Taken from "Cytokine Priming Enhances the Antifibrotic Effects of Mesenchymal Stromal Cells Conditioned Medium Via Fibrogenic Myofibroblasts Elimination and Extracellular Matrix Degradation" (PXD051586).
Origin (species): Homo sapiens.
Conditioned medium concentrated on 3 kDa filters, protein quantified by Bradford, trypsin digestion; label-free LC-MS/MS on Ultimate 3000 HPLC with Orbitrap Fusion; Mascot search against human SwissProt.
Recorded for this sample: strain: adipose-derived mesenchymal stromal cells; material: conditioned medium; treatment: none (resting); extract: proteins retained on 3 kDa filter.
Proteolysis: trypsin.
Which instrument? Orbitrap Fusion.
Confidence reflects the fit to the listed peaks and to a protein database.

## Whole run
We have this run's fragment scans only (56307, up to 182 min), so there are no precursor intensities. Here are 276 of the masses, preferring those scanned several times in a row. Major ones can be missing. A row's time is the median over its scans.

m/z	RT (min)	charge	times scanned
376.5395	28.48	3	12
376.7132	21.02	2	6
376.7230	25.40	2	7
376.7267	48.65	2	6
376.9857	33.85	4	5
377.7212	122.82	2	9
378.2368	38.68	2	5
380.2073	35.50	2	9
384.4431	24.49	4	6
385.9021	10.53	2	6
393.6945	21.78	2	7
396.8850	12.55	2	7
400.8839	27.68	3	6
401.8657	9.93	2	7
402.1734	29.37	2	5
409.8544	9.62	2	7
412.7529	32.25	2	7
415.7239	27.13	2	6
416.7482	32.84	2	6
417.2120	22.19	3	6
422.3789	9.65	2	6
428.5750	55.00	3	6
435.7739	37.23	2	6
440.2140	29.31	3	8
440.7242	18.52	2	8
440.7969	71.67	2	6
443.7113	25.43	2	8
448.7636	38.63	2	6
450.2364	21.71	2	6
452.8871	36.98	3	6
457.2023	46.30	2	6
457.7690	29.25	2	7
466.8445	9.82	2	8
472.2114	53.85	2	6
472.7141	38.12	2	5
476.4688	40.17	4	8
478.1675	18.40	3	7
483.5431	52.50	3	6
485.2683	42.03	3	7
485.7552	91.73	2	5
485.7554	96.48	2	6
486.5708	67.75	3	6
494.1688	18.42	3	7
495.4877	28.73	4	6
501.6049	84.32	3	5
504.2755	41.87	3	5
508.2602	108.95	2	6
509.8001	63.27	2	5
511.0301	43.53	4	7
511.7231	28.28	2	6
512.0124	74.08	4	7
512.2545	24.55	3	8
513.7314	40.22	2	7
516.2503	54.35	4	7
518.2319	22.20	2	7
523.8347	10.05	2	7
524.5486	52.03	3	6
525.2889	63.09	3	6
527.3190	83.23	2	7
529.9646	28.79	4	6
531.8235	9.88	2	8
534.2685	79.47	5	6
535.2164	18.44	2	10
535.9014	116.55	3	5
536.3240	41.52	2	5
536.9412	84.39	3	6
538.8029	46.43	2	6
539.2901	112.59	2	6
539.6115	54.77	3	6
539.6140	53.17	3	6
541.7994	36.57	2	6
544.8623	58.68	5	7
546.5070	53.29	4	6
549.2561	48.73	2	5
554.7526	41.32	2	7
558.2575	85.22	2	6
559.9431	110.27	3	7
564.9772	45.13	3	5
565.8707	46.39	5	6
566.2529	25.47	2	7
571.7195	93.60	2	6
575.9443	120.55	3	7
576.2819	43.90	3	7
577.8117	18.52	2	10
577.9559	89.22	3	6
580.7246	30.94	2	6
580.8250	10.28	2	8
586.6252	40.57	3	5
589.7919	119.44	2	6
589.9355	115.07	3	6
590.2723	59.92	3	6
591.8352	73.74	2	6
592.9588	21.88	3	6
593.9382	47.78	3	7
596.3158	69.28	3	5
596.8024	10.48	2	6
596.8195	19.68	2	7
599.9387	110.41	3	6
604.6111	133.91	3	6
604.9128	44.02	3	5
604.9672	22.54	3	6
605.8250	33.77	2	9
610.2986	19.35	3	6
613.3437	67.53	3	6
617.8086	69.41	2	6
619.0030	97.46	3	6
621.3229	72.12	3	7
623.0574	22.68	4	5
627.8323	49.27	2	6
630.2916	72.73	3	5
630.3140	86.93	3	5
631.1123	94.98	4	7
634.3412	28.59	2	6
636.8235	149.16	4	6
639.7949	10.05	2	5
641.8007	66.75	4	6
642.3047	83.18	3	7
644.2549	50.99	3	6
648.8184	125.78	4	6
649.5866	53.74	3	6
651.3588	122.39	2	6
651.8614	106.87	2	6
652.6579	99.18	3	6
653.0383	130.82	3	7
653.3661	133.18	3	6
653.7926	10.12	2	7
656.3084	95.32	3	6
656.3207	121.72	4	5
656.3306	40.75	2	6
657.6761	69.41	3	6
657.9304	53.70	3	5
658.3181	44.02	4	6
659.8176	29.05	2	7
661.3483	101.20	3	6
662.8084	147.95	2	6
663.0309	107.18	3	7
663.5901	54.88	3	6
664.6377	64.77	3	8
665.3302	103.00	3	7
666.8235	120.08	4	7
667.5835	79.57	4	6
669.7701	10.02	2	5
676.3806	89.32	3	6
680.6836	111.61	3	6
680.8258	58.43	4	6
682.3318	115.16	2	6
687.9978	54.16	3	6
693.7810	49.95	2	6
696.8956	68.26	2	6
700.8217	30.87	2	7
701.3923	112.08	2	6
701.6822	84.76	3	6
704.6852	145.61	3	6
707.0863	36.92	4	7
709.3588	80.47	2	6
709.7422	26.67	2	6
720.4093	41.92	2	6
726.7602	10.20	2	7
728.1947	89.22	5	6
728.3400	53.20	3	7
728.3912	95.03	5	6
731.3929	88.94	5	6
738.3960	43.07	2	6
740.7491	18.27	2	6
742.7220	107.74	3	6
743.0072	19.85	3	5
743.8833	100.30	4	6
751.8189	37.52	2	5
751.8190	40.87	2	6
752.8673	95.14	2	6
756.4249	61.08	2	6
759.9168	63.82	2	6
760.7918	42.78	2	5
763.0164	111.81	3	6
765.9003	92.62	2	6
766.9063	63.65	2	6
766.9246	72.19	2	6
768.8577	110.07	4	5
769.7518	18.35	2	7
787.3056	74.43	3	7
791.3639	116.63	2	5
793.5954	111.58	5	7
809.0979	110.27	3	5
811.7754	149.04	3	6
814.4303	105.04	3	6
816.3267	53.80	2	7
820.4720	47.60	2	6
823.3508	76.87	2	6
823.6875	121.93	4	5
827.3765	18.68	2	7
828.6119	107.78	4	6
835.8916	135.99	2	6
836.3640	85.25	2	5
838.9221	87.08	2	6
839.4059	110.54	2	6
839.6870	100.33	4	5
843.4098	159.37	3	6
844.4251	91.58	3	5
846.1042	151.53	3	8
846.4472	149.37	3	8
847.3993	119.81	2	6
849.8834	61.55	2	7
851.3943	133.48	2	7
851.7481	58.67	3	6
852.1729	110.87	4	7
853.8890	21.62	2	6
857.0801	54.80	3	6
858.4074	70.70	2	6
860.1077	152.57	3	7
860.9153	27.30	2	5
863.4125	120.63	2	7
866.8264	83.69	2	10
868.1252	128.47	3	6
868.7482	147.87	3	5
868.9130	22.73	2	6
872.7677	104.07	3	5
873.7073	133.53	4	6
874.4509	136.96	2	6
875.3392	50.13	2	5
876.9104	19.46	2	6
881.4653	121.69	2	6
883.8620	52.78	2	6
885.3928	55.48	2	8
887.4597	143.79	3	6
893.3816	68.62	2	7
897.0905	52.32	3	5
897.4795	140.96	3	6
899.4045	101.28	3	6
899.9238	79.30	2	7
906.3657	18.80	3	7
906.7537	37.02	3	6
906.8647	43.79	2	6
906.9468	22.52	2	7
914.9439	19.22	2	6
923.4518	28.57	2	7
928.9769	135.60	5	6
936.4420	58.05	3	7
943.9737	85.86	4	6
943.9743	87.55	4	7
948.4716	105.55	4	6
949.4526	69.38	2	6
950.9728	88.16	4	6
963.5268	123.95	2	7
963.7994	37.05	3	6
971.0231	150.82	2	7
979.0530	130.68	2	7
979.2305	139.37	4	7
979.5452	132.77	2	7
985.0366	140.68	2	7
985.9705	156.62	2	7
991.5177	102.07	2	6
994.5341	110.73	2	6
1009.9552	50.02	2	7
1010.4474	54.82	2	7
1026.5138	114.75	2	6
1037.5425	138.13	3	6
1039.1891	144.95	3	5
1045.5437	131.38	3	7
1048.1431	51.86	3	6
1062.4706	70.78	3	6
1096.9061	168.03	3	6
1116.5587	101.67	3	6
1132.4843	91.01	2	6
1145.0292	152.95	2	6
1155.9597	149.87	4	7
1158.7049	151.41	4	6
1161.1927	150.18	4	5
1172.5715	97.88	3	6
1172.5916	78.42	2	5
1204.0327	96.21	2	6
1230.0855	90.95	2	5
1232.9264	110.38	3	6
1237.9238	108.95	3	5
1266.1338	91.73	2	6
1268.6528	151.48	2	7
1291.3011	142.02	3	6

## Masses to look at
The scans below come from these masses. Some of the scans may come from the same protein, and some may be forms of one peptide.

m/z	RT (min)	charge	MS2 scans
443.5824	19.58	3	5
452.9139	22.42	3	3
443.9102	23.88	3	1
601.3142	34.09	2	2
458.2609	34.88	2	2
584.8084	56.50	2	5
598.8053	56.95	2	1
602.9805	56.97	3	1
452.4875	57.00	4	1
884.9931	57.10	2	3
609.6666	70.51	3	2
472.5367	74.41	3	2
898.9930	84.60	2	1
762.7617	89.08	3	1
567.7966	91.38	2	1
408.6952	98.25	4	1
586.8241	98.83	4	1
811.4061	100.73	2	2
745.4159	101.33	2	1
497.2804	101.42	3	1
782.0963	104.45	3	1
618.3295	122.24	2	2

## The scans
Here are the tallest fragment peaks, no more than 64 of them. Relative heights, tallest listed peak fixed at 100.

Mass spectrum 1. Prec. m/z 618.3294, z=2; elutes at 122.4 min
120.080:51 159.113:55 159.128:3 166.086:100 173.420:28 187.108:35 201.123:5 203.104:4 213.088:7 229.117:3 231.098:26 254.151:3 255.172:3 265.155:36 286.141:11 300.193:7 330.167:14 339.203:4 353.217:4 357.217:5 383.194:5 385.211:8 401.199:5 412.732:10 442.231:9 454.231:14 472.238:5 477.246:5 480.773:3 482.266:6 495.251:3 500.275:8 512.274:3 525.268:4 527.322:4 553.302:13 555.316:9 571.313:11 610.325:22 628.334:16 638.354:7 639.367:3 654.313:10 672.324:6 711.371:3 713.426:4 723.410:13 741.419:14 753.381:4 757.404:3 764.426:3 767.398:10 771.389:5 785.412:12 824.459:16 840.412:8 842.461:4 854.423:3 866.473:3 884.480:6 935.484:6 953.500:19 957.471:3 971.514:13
Fragment assignments: 166.086 y1+, 159.113 a2+, 120.080 imm. F, 265.155 y2+, 187.108 b2+, 231.098 internal-TE, 610.325 b7-H2O+, 953.500 b10-H2O+, 824.459 b9-H2O+, 628.334 b7+, 454.231 b5-H2O+, 741.419 b8+, 330.167 internal-TEV, 971.514 b10+, 553.302 b6-H2O+, 723.410 b8-H2O+, 286.141 internal-LGD, 571.313 b6+, 385.211 internal-VLGD, 300.193 b3+, 213.088 internal-TE-H2O, 357.217 b4+, 472.238 b5+, 477.246 y4-H2O+, 339.203 b4-H2O+, 842.461 b9+, 203.104 internal-TE-CO, 713.426 a8+, 764.426 y7+, 495.251 y4+
Leading candidate: SVLGDVGITEVF
Match probability: 99%

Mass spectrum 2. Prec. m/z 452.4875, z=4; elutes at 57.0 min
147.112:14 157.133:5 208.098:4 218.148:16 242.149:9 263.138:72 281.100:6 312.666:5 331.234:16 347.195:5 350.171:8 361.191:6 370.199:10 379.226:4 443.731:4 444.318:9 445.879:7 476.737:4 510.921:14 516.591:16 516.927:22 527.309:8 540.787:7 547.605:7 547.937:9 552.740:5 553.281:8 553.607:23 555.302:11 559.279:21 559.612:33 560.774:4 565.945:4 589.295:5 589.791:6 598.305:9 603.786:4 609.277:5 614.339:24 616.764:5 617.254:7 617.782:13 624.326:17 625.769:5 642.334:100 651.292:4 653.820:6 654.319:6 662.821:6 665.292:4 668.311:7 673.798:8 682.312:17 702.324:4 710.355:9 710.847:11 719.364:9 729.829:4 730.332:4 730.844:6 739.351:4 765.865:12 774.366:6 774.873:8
Fragment assignments: -
Leading candidate: not identified

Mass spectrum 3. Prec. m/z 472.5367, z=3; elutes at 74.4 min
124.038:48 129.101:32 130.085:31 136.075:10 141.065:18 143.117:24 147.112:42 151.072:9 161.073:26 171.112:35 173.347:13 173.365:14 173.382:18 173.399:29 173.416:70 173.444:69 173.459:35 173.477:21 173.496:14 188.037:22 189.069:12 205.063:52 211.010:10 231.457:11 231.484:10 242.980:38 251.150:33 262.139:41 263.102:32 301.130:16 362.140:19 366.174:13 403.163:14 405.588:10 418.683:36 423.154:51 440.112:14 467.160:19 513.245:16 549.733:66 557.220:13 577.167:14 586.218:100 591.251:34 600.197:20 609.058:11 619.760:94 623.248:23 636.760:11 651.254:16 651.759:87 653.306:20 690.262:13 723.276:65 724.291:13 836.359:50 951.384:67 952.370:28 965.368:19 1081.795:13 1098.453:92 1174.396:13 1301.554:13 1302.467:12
Fragment assignments: 586.218 y4+, 619.760 y10-CH4SO++, 1098.453 y8+, 651.759 y10++, 951.384 y7+, 549.733 y8++, 723.276 y5+, 205.063 internal-GM(+15.99), 423.154 y3+, 836.359 y6+, 147.112 y1+, 262.139 y2+, 418.683 y6++, 171.112 b2+, 591.251 y9-CH4SO++, 251.150 internal-LH, 263.102 internal-FD, 129.101 y1-H2O+, 130.085 y1-NH3+, 143.117 a2+, 623.248 y9++, 467.160 internal-GM(+15.99)FD, 362.140 y5++, 513.245 internal-FDLH, 301.130 internal-HY, 577.167 internal-HYC(+58.01)D, 440.112 internal-YC(+58.01)D, 366.174 internal-DLH, 136.075 imm. Y
Leading candidate: LGM(+15.99)FDLHYC(+58.01)DK
Match probability: 99%

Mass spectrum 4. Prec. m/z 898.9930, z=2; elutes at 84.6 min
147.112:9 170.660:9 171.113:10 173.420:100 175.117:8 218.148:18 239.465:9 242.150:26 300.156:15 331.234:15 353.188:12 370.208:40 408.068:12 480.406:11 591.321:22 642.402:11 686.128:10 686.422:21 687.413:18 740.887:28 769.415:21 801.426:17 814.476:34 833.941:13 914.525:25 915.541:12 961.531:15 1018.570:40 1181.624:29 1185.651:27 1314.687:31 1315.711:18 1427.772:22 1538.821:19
Fragment assignments: 370.208 b3+, 1314.687 y11+, 1185.651 y10+, 242.150 b2+, 914.525 y8+, 1427.772 y12+, 769.415 y13-H2O++, 1538.821 y13-NH3+, 218.148 y2+, 687.413 y6+, 331.234 y3+, 833.941 y14-NH3++, 353.188 b3-NH3+, 147.112 y1+
Leading candidate: LQQLEDK(+27.99)LNNELLAK
Match probability: 90%

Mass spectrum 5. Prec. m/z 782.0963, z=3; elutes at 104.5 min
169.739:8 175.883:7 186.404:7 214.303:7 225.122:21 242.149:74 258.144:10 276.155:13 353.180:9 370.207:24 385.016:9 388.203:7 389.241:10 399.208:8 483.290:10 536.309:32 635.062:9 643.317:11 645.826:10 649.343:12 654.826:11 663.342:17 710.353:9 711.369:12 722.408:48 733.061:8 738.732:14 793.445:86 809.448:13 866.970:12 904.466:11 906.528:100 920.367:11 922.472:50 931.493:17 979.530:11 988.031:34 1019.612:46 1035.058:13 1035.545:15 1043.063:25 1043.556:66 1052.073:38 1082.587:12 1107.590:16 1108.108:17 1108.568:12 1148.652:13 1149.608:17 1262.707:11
Fragment assignments: 906.528 y7+, 793.445 y6+, 242.149 b2+, 1043.556 y17-NH3++, 722.408 y5+, 1019.612 y8+, 1052.073 y17++, 988.031 y16++, 536.309 y4+, 1043.063 y17-H2O++, 370.207 b3+, 225.122 b2-NH3+, 663.342 b11++, 931.493 y15++, 1107.590 y18-NH3++, 276.155 y2+, 809.448 y13++, 1035.058 b17++, 1148.652 y9+, 711.369 b12-NH3++, 1082.587 b9+, 866.970 y14++, 654.826 b11-NH3++, 979.530 y16-NH3++, 1262.707 y10+, 258.144 y2-H2O+, 389.241 y3+, 483.290 b4+, 353.180 b3-NH3+
Leading candidate: LQQLEDKLNNELLAK(+58.01)FLEK
Match probability: 75%

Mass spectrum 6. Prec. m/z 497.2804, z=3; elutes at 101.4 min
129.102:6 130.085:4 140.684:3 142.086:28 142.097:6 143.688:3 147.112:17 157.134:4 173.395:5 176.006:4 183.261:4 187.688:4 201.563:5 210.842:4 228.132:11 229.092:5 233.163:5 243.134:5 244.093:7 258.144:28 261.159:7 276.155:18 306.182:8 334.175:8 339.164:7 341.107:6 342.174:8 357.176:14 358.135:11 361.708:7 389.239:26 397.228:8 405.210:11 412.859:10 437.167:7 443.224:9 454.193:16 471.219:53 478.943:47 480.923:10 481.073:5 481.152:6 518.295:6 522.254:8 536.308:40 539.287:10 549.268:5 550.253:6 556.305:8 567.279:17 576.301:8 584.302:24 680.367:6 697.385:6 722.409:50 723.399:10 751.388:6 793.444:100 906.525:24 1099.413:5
Fragment assignments: 793.444 y6+, 471.219 b4+, 722.409 y5+, 536.308 y4+, 258.144 y2-H2O+, 389.239 y3+, 906.525 y7+, 584.302 b5+, 276.155 y2+, 567.279 b5-NH3+, 147.112 y1+, 454.193 b4-NH3+, 357.176 internal-NEL, 358.135 internal-NNE, 405.210 internal-AK(+58.01)F, 228.132 b2+, 443.224 a4+, 306.182 internal-K(+58.01)F-CO, 334.175 internal-K(+58.01)F, 556.305 a5+, 397.228 y6++, 342.174 b3+, 576.301 internal-K(+58.01)FLE, 261.159 internal-FL, 244.093 internal-NE, 361.708 y5++, 339.164 internal-NEL-H2O, 129.102 y1-H2O+, 680.367 b6-NH3+, 518.295 y4-H2O+, 751.388 b7-NH3+, 697.385 b6+, 233.163 internal-FL-CO, 243.134 internal-EL, 229.092 internal-NN, 130.085 y1-NH3+
Leading candidate: LNNELLAK(+58.01)FLEK
Match probability: 75%

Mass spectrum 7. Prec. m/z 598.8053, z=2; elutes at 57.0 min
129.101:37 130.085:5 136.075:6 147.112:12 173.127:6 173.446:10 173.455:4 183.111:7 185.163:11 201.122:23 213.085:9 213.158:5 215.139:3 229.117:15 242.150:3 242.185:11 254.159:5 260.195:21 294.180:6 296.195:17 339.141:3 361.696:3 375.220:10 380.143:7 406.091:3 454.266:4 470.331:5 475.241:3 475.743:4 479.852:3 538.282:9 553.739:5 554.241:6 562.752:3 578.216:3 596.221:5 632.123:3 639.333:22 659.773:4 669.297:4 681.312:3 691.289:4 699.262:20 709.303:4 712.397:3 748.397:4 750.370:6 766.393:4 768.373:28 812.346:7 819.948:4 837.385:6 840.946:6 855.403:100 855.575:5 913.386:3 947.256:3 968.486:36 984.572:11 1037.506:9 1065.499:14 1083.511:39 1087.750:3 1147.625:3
Fragment assignments: 855.403 y7+, 1083.511 y9+, 129.101 y1-H2O+, 968.486 y8+, 768.373 y6+, 201.122 a2+, 639.333 y5+, 260.195 y2+, 229.117 b2+, 1065.499 y9-H2O+, 147.112 y1+, 242.185 y2-H2O+, 375.220 y3+, 538.282 y4+, 380.143 internal-TYD, 837.385 y7-H2O+, 136.075 imm. Y, 130.085 y1-NH3+, 475.743 y8-H2O++
Leading candidate: LS(+27.99)ISETYDLK
Match probability: 85%

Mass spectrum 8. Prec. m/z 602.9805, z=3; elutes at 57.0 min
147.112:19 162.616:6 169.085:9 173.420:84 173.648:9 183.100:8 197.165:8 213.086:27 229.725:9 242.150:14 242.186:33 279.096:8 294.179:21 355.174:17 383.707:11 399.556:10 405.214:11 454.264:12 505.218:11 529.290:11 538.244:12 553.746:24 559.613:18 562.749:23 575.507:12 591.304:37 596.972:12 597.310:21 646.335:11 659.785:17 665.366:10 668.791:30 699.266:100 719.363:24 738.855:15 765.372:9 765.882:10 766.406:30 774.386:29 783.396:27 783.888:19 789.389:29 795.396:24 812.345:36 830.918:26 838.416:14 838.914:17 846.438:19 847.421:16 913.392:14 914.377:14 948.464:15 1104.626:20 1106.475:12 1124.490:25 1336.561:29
Fragment assignments: 774.386 y13-H2O++, 783.396 y13++, 830.918 b14++, 719.363 y12++, 795.396 b13++, 597.310 p-NH3+++, 147.112 y1+, 838.914 y14-NH3++, 847.421 y14++, 738.855 b12++, 838.416 y14-H2O++, 242.150 b2+, 596.972 p-H2O+++
Leading candidate: LQQLEDKLNNELLAK, carrying a calcium ion in place of two protons (+37.947 Da) at an undetermined site
Match probability: 40%

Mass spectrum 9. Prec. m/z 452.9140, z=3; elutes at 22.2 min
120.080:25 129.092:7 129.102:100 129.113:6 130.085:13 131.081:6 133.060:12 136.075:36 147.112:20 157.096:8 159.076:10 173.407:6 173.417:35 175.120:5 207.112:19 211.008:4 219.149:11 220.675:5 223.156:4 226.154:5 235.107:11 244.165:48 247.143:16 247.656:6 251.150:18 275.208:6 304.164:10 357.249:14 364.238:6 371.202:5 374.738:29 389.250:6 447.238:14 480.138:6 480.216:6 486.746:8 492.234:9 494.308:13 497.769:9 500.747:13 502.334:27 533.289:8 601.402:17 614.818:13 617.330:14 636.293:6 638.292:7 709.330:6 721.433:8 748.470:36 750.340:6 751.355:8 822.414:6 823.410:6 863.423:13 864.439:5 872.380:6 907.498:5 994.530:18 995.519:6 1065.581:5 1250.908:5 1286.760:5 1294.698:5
Fragment assignments: 129.102 y1-H2O+, 244.165 y2+, 136.075 imm. Y, 147.112 y1+, 994.530 y9+, 447.238 p-NH3+++, 357.249 y3+, 130.085 y1-NH3+, 614.818 y11++, 863.423 b8+, 494.308 y4+, 500.747 b9++, 497.769 y9++, 492.234 b9-NH3++, 533.289 y10++, 721.433 y6+, 750.340 b7+, 247.656 y4++, 636.293 b6+, 226.154 y2-H2O+, 907.498 y8+
Leading candidate: KYASS(+27.99)ANLHLPK
Match probability: 80%
Other candidates: KYAS(+27.99)SANLHLPK - 10%

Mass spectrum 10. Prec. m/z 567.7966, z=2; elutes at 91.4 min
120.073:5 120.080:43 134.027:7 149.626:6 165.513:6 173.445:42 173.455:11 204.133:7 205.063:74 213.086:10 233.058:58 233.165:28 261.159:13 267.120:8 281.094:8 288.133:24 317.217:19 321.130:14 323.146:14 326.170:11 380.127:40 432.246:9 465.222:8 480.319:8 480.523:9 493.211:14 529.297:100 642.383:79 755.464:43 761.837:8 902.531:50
Fragment assignments: 529.297 y5+, 642.383 y6+, 205.063 a2+, 233.058 b2+, 902.531 y8+, 755.464 y7+, 120.080 imm. F, 380.127 b3+, 233.165 internal-FI-CO, 317.217 y3+, 493.211 b4+, 261.159 internal-FI, 326.170 internal-LPD, 213.086 internal-PD, 432.246 y4+, 204.133 y2+
Leading candidate: AC(+58.01)FILPDLGK
Match probability: 99%

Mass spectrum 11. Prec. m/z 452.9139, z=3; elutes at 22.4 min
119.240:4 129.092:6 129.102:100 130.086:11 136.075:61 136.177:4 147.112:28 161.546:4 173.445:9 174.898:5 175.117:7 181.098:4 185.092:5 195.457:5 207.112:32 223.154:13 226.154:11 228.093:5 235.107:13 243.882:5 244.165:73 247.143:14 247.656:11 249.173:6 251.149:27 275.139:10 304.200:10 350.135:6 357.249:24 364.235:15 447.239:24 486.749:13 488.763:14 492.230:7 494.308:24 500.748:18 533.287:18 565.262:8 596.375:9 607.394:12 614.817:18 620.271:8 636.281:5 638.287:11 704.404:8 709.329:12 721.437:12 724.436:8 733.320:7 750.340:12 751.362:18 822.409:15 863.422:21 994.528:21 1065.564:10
Fragment assignments: 129.102 y1-H2O+, 244.165 y2+, 136.075 imm. Y, 207.112 internal-YA-CO, 147.112 y1+, 251.149 internal-LH, 357.249 y3+, 447.239 p-NH3+++, 494.308 y4+, 863.422 b8+, 994.528 y9+, 500.748 b9++, 533.287 y10++, 614.817 y11++, 364.235 internal-LHL, 488.763 y9-H2O++, 235.107 internal-YA, 223.154 internal-LH-CO, 721.437 y6+, 750.340 b7+, 607.394 y5+, 247.656 y4++, 226.154 y2-H2O+, 130.086 y1-NH3+, 275.139 b2-NH3+, 304.200 y5++, 1065.564 y10+, 565.262 b5+, 704.404 y6-NH3+, 733.320 b7-NH3+, 492.230 b9-NH3++, 350.135 internal-YAS(+27.99)
Leading candidate: KYAS(+27.99)SANLHLPK
Match probability: 45%
Other candidates: KYASS(+27.99)ANLHLPK - 45%

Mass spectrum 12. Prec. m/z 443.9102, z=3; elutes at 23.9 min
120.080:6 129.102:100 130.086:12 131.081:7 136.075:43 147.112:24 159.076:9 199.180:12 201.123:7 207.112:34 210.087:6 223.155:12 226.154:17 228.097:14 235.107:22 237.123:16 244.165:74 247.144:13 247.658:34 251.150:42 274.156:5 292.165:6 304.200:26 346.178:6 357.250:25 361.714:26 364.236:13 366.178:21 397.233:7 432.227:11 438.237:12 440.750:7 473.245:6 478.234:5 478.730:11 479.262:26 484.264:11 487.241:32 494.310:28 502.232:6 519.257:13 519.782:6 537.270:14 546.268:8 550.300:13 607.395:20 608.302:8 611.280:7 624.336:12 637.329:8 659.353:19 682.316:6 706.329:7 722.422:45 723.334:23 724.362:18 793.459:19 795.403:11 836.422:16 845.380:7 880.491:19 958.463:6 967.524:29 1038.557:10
Fragment assignments: 129.102 y1-H2O+, 244.165 y2+, 722.422 y6+, 136.075 imm. Y, 251.150 internal-LH, 207.112 internal-YA-CO, 247.658 y4++, 487.241 b9++, 967.524 y9+, 494.310 y4+, 361.714 y6++, 304.200 y5++, 479.262 internal-N(+0.98)LHL, 357.250 y3+, 147.112 y1+, 723.334 b7+, 235.107 internal-YA, 366.178 internal-N(+0.98)LH, 607.395 y5+, 793.459 y7+, 880.491 y8+, 226.154 y2-H2O+, 836.422 b8+, 537.270 b5+, 519.257 b5-H2O+, 364.236 internal-LHL, 223.155 internal-LH-CO, 438.237 p-NH3+++, 130.086 y1-NH3+, 484.264 y9++, 478.730 b9-NH3++, 432.227 b4-H2O+, 1038.557 y10+, 159.076 internal-AS, 608.302 b6+, 131.081 internal-AS-CO, 397.233 y7++, 440.750 y8++, 292.165 b2+, 346.178 b3-NH3+, 519.782 y10++, 274.156 b2-H2O+, 478.234 b9-H2O++
Leading candidate: KYASSAN(+0.98)LHLPK
Match probability: 99%

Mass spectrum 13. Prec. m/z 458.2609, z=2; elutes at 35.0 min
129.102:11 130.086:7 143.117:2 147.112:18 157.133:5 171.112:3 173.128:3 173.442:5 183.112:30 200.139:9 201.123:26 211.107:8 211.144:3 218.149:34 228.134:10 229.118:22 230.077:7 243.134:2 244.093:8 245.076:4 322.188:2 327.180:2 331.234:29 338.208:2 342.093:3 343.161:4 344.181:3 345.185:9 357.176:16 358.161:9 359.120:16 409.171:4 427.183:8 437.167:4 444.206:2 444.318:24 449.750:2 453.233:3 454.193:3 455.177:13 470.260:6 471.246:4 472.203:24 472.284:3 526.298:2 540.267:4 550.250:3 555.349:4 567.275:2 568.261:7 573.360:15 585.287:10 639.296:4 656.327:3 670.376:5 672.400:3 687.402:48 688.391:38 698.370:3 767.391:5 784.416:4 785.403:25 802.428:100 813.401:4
Against scan 4, this peptide measures about 881.46 Da lighter. The peaks in common include that scan's y1+, y2+, y3+ and y6+.
Fragment assignments: 802.428 y7+, 687.402 y6+, 218.149 y2+, 331.234 y3+, 201.123 a2+, 785.403 y7-NH3+, 472.203 b4+, 444.318 y4+, 229.118 b2+, 147.112 y1+, 359.120 internal-N(+0.98)NE, 357.176 internal-NEL, 573.360 y5+, 455.177 b4-NH3+, 129.102 y1-H2O+, 585.287 b5+, 200.139 y2-H2O+, 211.107 b2-H2O+, 244.093 internal-NE, 130.086 y1-NH3+, 230.077 internal-N(+0.98)N, 568.261 b5-NH3+, 470.260 internal-NELL, 670.376 y6-NH3+, 555.349 y5-H2O+, 784.416 y7-H2O+, 343.161 b3+, 454.193 b4-H2O+, 698.370 b6+, 444.206 a4+, 567.275 b5-H2O+, 243.134 internal-EL, 449.750 p-NH3++
Leading candidate: LN(+0.98)NELLAK
Match probability: 60%
Other candidates: LNN(+0.98)ELLAK - 40%

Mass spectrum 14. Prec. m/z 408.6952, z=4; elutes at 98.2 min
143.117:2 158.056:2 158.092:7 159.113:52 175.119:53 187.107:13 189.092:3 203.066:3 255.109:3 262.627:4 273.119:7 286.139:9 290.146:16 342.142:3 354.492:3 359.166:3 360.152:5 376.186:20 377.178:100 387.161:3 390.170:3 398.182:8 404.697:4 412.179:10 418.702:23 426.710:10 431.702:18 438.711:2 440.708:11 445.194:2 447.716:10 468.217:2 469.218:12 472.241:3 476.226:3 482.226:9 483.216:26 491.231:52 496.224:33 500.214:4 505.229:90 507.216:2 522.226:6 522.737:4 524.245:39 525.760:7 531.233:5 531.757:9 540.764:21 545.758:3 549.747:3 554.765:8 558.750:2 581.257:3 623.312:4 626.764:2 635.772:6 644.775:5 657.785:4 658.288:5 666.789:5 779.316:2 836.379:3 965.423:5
Fragment assignments: -
Leading candidate: no confident match

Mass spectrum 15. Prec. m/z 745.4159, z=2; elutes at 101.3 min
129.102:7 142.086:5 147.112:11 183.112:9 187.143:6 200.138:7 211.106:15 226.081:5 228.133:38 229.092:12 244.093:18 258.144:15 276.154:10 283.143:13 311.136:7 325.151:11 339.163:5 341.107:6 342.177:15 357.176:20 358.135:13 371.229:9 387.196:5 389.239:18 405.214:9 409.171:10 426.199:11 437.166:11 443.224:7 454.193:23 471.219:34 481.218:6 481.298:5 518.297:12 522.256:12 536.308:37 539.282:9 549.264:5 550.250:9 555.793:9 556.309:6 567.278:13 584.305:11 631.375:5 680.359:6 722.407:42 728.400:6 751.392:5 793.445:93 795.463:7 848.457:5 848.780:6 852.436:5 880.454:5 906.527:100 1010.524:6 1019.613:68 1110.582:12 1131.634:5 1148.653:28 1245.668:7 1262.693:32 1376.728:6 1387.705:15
Fragment assignments: 906.527 y7+, 793.445 y6+, 1019.613 y8+, 722.407 y5+, 228.133 b2+, 536.308 y4+, 471.219 b4+, 1262.693 y10+, 1148.653 y9+, 454.193 b4-NH3+, 357.176 internal-NEL, 244.093 internal-NE, 389.239 y3+, 258.144 y2-H2O+, 211.106 b2-NH3+, 342.177 b3+, 567.278 b5-NH3+, 358.135 internal-NNE, 229.092 internal-NN, 518.297 y4-H2O+, 325.151 b3-NH3+, 584.305 b5+, 147.112 y1+, 276.154 y2+, 405.214 internal-AK(+58.01)F, 371.229 y3-H2O+, 443.224 a4+, 129.102 y1-H2O+, 200.138 a2+, 1245.668 y10-NH3+, 1376.728 y11+, 556.309 a5+, 680.359 b6-NH3+, 751.392 b7-NH3+, 339.163 internal-NEL-H2O, 226.081 internal-NE-H2O, 1131.634 y9-NH3+
Leading candidate: LNNELLAK(+58.01)FLEK
Match probability: 75%

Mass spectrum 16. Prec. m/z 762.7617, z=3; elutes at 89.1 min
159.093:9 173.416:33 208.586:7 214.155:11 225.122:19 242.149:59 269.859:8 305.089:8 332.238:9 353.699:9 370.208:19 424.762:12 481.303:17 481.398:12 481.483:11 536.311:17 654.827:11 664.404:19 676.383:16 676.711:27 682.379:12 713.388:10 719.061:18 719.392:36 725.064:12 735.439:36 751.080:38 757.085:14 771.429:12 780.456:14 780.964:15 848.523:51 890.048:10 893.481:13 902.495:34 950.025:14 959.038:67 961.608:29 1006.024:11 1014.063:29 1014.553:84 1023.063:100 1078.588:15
Fragment assignments: 1023.063 y17++, 1014.553 y17-NH3++, 959.038 y16++, 242.149 b2+, 848.523 y7+, 735.439 y6+, 902.495 y15++, 1014.063 y17-H2O++, 961.608 y8+, 370.208 b3+, 664.404 y5+, 225.122 b2-NH3+, 481.303 y8++, 536.311 y4+, 1078.588 y18-NH3++, 780.964 y13++ isotope, 757.085 p-NH3+++, 780.456 y13++, 950.025 y16-H2O++, 893.481 y15-H2O++, 725.064 y18+++, 682.379 y17+++, 424.762 y7++, 654.827 b11-NH3++, 214.155 a2+
Leading candidate: LQQLEDKLNNELLAKFLEK
Match probability: 99%

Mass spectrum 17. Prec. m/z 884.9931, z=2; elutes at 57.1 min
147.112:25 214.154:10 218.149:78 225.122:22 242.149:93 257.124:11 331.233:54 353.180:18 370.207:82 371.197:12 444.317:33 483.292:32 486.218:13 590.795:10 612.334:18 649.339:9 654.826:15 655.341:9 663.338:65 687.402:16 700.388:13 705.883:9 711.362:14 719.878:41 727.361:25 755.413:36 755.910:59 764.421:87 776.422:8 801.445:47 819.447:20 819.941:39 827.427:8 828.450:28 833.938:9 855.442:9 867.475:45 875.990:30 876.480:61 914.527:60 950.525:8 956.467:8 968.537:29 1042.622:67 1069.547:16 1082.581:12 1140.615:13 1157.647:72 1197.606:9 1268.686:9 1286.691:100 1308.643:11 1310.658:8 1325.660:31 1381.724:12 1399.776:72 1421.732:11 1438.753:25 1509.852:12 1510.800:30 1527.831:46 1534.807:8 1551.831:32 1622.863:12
Against scan 4, this peptide measures about 28.00 Da lighter. Shared peaks include that scan's b2+, b3+, y1+, y2+, y3+, y6+ and y8+. Moved by the same mass: scan 4's y10+ to 1157.647, y11+ to 1286.691, y12+ to 1399.776.
Fragment assignments: 1286.691 y11+, 242.149 b2+, 764.421 y13++, 370.207 b3+, 218.149 y2+, 1399.776 y12+, 1157.647 y10+, 1042.622 y9+, 663.338 b11++, 876.480 p-NH3++, 914.527 y8+, 755.910 y13-NH3++, 331.233 y3+, 801.445 y7+, 1527.831 y13+, 719.878 b12++, 819.941 y14-NH3++, 755.413 y13-H2O++, 444.317 y4+, 1551.831 b13+, 483.292 b4+, 1325.660 b11+, 1510.800 y13-NH3+, 875.990 p-H2O++, 968.537 b8+, 828.450 y14++, 147.112 y1+, 727.361 b6+, 1438.753 b12+, 225.122 b2-NH3+, 819.447 y14-H2O++, 612.334 b5+, 353.180 b3-NH3+, 687.402 y6+, 654.826 b11-NH3++, 711.362 b12-NH3++, 700.388 y12++, 486.218 internal-QLED, 1140.615 y10-NH3+, 1082.581 b9+, 1622.863 b14+, 1308.643 b11-NH3+, 257.124 internal-QQ, 1421.732 b12-NH3+, 214.154 a2+, 1268.686 y11-H2O+, 950.525 b8-H2O+, 776.422 b13++, 1534.807 b13-NH3+
Leading candidate: LQQLEDKLNNELLAK
Match probability: 99%

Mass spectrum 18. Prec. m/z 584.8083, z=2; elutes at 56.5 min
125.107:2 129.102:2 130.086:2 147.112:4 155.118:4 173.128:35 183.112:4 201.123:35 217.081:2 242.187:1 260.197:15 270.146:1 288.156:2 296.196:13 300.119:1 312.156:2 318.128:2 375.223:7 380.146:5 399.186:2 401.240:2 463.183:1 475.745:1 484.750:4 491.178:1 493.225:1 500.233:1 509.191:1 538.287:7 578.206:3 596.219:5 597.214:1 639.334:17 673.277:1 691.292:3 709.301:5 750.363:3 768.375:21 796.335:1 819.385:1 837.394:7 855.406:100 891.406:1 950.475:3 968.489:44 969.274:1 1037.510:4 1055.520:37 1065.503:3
Relative to scan 7, this peptide measures about 27.99 Da lighter. The peaks in common include scan 7's y1+, y2+, y3+, y4+, y5+, y6+, y7+ and y8+. Shifted by that mass: scan 7's b2+ to 201.123, y9+ to 1055.520.
Fragment assignments: 855.406 y7+, 968.489 y8+, 1055.520 y9+, 173.128 a2+, 201.123 b2+, 768.375 y6+, 639.334 y5+, 260.197 y2+, 296.196 b3-H2O+, 375.223 y3+, 538.287 y4+, 837.394 y7-H2O+, 380.146 internal-TYD, 147.112 y1+, 1037.510 y9-H2O+, 484.750 y8++, 183.112 b2-H2O+, 750.363 y6-H2O+, 950.475 y8-H2O+, 318.128 internal-SET, 217.081 internal-SE, 401.240 b4+, 129.102 y1-H2O+, 288.156 internal-SIS, 130.086 y1-NH3+, 300.119 internal-SET-H2O, 475.745 y8-H2O++, 493.225 internal-TYDL, 242.187 y2-H2O+, 270.146 internal-SIS-H2O, 891.406 b8-H2O+
Leading candidate: LSISETYDLK
Match probability: 99%

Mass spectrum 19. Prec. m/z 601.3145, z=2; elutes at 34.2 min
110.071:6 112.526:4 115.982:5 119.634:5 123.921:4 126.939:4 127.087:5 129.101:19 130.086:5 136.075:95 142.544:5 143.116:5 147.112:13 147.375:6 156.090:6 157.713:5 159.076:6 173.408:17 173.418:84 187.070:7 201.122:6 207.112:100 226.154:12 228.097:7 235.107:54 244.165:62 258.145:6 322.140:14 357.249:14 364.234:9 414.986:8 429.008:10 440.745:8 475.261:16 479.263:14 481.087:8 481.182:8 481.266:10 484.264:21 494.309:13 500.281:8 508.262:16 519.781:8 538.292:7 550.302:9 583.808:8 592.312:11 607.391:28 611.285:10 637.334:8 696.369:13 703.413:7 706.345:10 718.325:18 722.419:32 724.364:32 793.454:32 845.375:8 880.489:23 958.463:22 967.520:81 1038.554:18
Against scan 12, this peptide measures about 128.09 Da lighter. Shared peaks include that scan's y6+, y7+, y8+, y8++, y9+, y9++, y10+ and y10++.
Fragment assignments: 207.112 a2+, 136.075 imm. Y, 967.520 y9+, 244.165 y2+, 235.107 b2+, 793.454 y7+, 722.419 y6+, 607.391 y5+, 880.489 y8+, 958.463 b9+, 484.264 y9++, 129.101 y1-H2O+, 1038.554 y10+, 475.261 y9-H2O++, 357.249 y3+, 322.140 b3+, 479.263 internal-N(+0.98)LHL, 147.112 y1+, 494.309 y4+, 226.154 y2-H2O+, 592.312 p-H2O++, 364.234 internal-LHL, 440.745 y8++, 845.375 b8+, 519.781 y10++, 187.070 internal-AN(+0.98), 110.071 imm. H, 159.076 internal-AS, 130.086 y1-NH3+
Leading candidate: YASSAN(+0.98)LHLPK
Match probability: 99%

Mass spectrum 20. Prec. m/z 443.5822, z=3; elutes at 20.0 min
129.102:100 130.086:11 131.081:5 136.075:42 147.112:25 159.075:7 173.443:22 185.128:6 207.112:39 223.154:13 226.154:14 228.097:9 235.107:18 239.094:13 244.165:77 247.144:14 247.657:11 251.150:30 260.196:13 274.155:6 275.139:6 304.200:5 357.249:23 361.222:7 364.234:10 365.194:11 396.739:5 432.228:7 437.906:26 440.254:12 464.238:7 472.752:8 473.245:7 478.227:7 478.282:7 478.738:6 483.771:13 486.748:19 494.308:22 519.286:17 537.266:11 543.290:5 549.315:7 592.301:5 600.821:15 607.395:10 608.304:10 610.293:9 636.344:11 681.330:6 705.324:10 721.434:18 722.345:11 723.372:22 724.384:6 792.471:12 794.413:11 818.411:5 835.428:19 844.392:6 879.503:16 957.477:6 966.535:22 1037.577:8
Against scan 12, this peptide measures about 0.98 Da lighter. Shared peaks include scan 12's b6+, y1+, y2+, y3+, y4+, y4++, y5+ and y5++. Moved by the same mass, divided by the ion's charge: scan 12's b7+ to 722.345, b8+ to 835.428, b9++ to 486.748, y6+ to 721.434, y6++ to 361.222.
Fragment assignments: 129.102 y1-H2O+, 244.165 y2+, 136.075 imm. Y, 207.112 internal-YA-CO, 251.150 internal-LH, 437.906 p-NH3+++, 147.112 y1+, 357.249 y3+, 966.535 y9+, 494.308 y4+, 486.748 b9++, 835.428 b8+, 721.434 y6+, 235.107 internal-YA, 519.286 y10++, 879.503 y8+, 600.821 y11++, 226.154 y2-H2O+, 483.771 y9++, 223.154 internal-LH-CO, 440.254 y8++, 792.471 y7+, 365.194 internal-NLH, 247.657 y4++, 722.345 b7+, 130.086 y1-NH3+, 537.266 b5+, 607.395 y5+, 608.304 b6+, 364.234 internal-LHL, 705.324 b7-NH3+, 1037.577 y10+, 432.228 b4-H2O+, 159.075 internal-AS, 361.222 y6++, 275.139 b2-NH3+, 274.155 b2-H2O+, 131.081 internal-AS-CO, 396.739 y7++, 304.200 y5++, 543.290 b10++
Leading candidate: KYASSANLHLPK
Match probability: 99%

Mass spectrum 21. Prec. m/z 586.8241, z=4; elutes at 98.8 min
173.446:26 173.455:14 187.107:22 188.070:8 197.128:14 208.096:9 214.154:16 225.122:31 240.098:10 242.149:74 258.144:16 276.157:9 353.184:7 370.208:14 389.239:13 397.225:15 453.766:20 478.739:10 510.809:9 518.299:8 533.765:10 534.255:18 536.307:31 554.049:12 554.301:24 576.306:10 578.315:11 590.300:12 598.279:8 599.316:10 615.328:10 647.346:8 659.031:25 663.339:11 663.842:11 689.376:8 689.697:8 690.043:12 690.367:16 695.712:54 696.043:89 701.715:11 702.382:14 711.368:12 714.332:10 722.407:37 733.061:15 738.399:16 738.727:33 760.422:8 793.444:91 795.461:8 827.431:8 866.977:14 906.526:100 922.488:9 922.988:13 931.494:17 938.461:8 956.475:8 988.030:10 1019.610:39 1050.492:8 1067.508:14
Compared with scan 16, this peptide measures about 58.00 Da heavier. Shared peaks include that scan's b2+, b3+ and y4+. Moved by the same mass, divided by the ion's charge: scan 16's y5+ to 722.407, y6+ to 793.444, y7+ to 906.526, y7++ to 453.766, y8+ to 1019.610.
Fragment assignments: 906.526 y7+, 793.444 y6+, 242.149 b2+, 1019.610 y8+, 722.407 y5+, 225.122 b2-NH3+, 536.307 y4+, 659.031 y16+++, 453.766 y7++, 931.494 y15++, 258.144 y2-H2O+, 214.154 a2+, 397.225 y6++, 370.208 b3+, 866.977 y14++, 389.239 y3+, 922.988 y15-NH3++, 590.300 b10-NH3++, 711.368 b12-NH3++, 578.315 y14+++, 663.842 b11++ isotope, 701.715 y17+++, 663.339 b11++, 988.030 y16++, 276.157 y2+, 922.488 y15-H2O++, 518.299 y4-H2O+, 353.184 b3-NH3+
Leading candidate: LQQLEDKLNNELLAK(+58.01)FLEK
Match probability: 75%

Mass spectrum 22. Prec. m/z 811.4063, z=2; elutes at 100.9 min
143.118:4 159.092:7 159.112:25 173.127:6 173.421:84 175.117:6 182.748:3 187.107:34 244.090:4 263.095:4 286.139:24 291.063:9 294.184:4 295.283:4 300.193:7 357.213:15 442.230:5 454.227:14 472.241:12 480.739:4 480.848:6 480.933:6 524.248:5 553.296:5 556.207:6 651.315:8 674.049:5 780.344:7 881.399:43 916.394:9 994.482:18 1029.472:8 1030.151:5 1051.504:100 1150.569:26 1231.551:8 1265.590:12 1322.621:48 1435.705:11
Compared with scan 1, this peptide measures about 386.15 Da heavier. The peaks in common include scan 1's b2+, b3+, b4+ and b5+. Moved by the same mass: scan 1's y2+ to 651.315 (y5+ here), y4+ to 881.399 (y7+ here), y7+ to 1150.569 (y10+ here).
Fragment assignments: 1051.504 y9+, 1322.621 y12+, 881.399 y7+, 187.107 b2+, 1150.569 y10+, 159.112 a2+, 286.139 internal-LGD, 994.482 y8+, 357.213 b4+, 454.227 b5-H2O+, 472.241 b5+, 1265.590 y11+, 1435.705 y13+, 651.315 y5+, 300.193 b3+, 780.344 y6+, 175.117 y1+, 553.296 b6-H2O+
Leading candidate: SVLGDVGITEVFS(+27.99)DR
Match probability: 60%
Other candidates: SVLGDVGIT(+27.99)EVFSDR - 10%

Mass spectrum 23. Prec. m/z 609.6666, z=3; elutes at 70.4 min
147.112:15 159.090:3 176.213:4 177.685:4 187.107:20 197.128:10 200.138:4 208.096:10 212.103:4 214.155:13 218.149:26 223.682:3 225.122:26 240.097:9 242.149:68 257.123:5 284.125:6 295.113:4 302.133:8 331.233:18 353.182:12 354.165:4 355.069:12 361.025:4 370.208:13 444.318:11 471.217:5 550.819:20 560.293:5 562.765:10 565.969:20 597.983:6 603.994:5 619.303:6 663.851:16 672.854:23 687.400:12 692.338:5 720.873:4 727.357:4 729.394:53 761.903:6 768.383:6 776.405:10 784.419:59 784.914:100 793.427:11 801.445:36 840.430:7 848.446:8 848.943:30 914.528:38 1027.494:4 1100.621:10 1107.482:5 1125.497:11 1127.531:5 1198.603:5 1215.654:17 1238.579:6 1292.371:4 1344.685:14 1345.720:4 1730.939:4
Compared with scan 17, the neutral mass is about 58.01 Da heavier. Shared peaks include that scan's b6+, y1+, y2+, y3+, y4+, y6+, y7+ and y8+. Shifted by that mass, divided by the ion's charge: that scan's b11++ to 692.338, y9+ to 1100.621, y10+ to 1215.654, y11+ to 1344.685, y12++ to 729.394.
Fragment assignments: 784.914 y13-NH3++, 242.149 b2+, 784.419 y7-NH3+, 729.394 y12++, 914.528 y8+, 801.445 y7+, 848.943 y14-NH3++, 218.149 y2+, 225.122 b2-NH3+, 672.854 y11++, 550.819 y9++, 331.233 y3+, 1215.654 y10+, 663.851 y11-H2O++, 147.112 y1+, 1344.685 y11+, 370.208 b3+, 214.155 a2+, 687.400 y6+, 353.182 b3-NH3+, 444.318 y4+, 793.427 y13++, 1100.621 y9+, 302.133 internal-DK(+58.01), 848.446 y14-H2O++, 619.303 b10-NH3++, 603.994 p-NH3+++, 257.123 internal-QQ, 692.338 b11++, 471.217 internal-LNNE, 727.357 b6+, 720.873 y12-NH3++, 200.138 y2-H2O+
Leading candidate: LQQLEDK(+58.01)LNNELLAK
Match probability: 75%

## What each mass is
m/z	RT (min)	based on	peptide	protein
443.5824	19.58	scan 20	KYASSANLHLPK	SERPINA1 of Bos taurus, a contaminant
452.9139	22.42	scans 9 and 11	KYASS(+27.99)ANLHLPK (site uncertain)	SERPINA1 of Bos taurus, a contaminant
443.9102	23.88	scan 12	KYASSAN(+0.98)LHLPK	SERPINA1 of Bos taurus, a contaminant
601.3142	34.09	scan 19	YASSAN(+0.98)LHLPK	SERPINA1 of Bos taurus, a contaminant
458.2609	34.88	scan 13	LN(+0.98)NELLAK (site uncertain)	SERPINA1 of Bos taurus, a contaminant
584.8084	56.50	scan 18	LSISETYDLK	SERPINA1 of Bos taurus, a contaminant
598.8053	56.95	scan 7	LS(+27.99)ISETYDLK	SERPINA1 of Bos taurus, a contaminant
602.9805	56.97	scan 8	LQQLEDKLNNELLAK with a calcium ion in place of two protons (+37.947 Da) (unlocalised) (only a guess)	SERPINA1 of Bos taurus, a contaminant, if the peptide is right
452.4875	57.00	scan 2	unknown	-
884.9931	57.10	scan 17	LQQLEDKLNNELLAK	SERPINA1 of Bos taurus, a contaminant
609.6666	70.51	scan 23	LQQLEDK(+58.01)LNNELLAK (uncertain)	SERPINA1 of Bos taurus, a contaminant, if the peptide is right
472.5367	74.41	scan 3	LGM(+15.99)FDLHYC(+58.01)DK	SERPINA1 of Bos taurus, a contaminant
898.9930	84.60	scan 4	LQQLEDK(+27.99)LNNELLAK	SERPINA1 of Bos taurus, a contaminant
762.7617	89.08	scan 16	LQQLEDKLNNELLAKFLEK	SERPINA1 of Bos taurus, a contaminant
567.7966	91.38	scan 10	AC(+58.01)FILPDLGK	SERPINA1 of Bos taurus, a contaminant
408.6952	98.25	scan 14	unknown	-
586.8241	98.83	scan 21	LQQLEDKLNNELLAK(+58.01)FLEK (uncertain)	SERPINA1 of Bos taurus, a contaminant, if the peptide is right
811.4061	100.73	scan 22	SVLGDVGITEVFS(+27.99)DR (uncertain)	SERPINA1 of Bos taurus, a contaminant, if the peptide is right
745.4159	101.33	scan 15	LNNELLAK(+58.01)FLEK (uncertain)	SERPINA1 of Bos taurus, a contaminant, if the peptide is right
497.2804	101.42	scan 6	LNNELLAK(+58.01)FLEK (uncertain)	SERPINA1 of Bos taurus, a contaminant, if the peptide is right
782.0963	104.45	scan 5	LQQLEDKLNNELLAK(+58.01)FLEK (uncertain)	SERPINA1 of Bos taurus, a contaminant, if the peptide is right
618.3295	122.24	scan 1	SVLGDVGITEVF	SERPINA1 of Bos taurus, a contaminant

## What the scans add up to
- Scans 1, 3, 4, 7, 9, 10, 11, 12, 13, 16, 17, 18, 19 and 20: 9 peptides of Alpha-1-antiproteinase (SERPINA1, P34955, Bos taurus), a common contaminant. These scans cover residues 246-256 and 272-334 of its 416 residues. Scans 5, 6, 8, 15, 21, 22 and 23 may belong here too.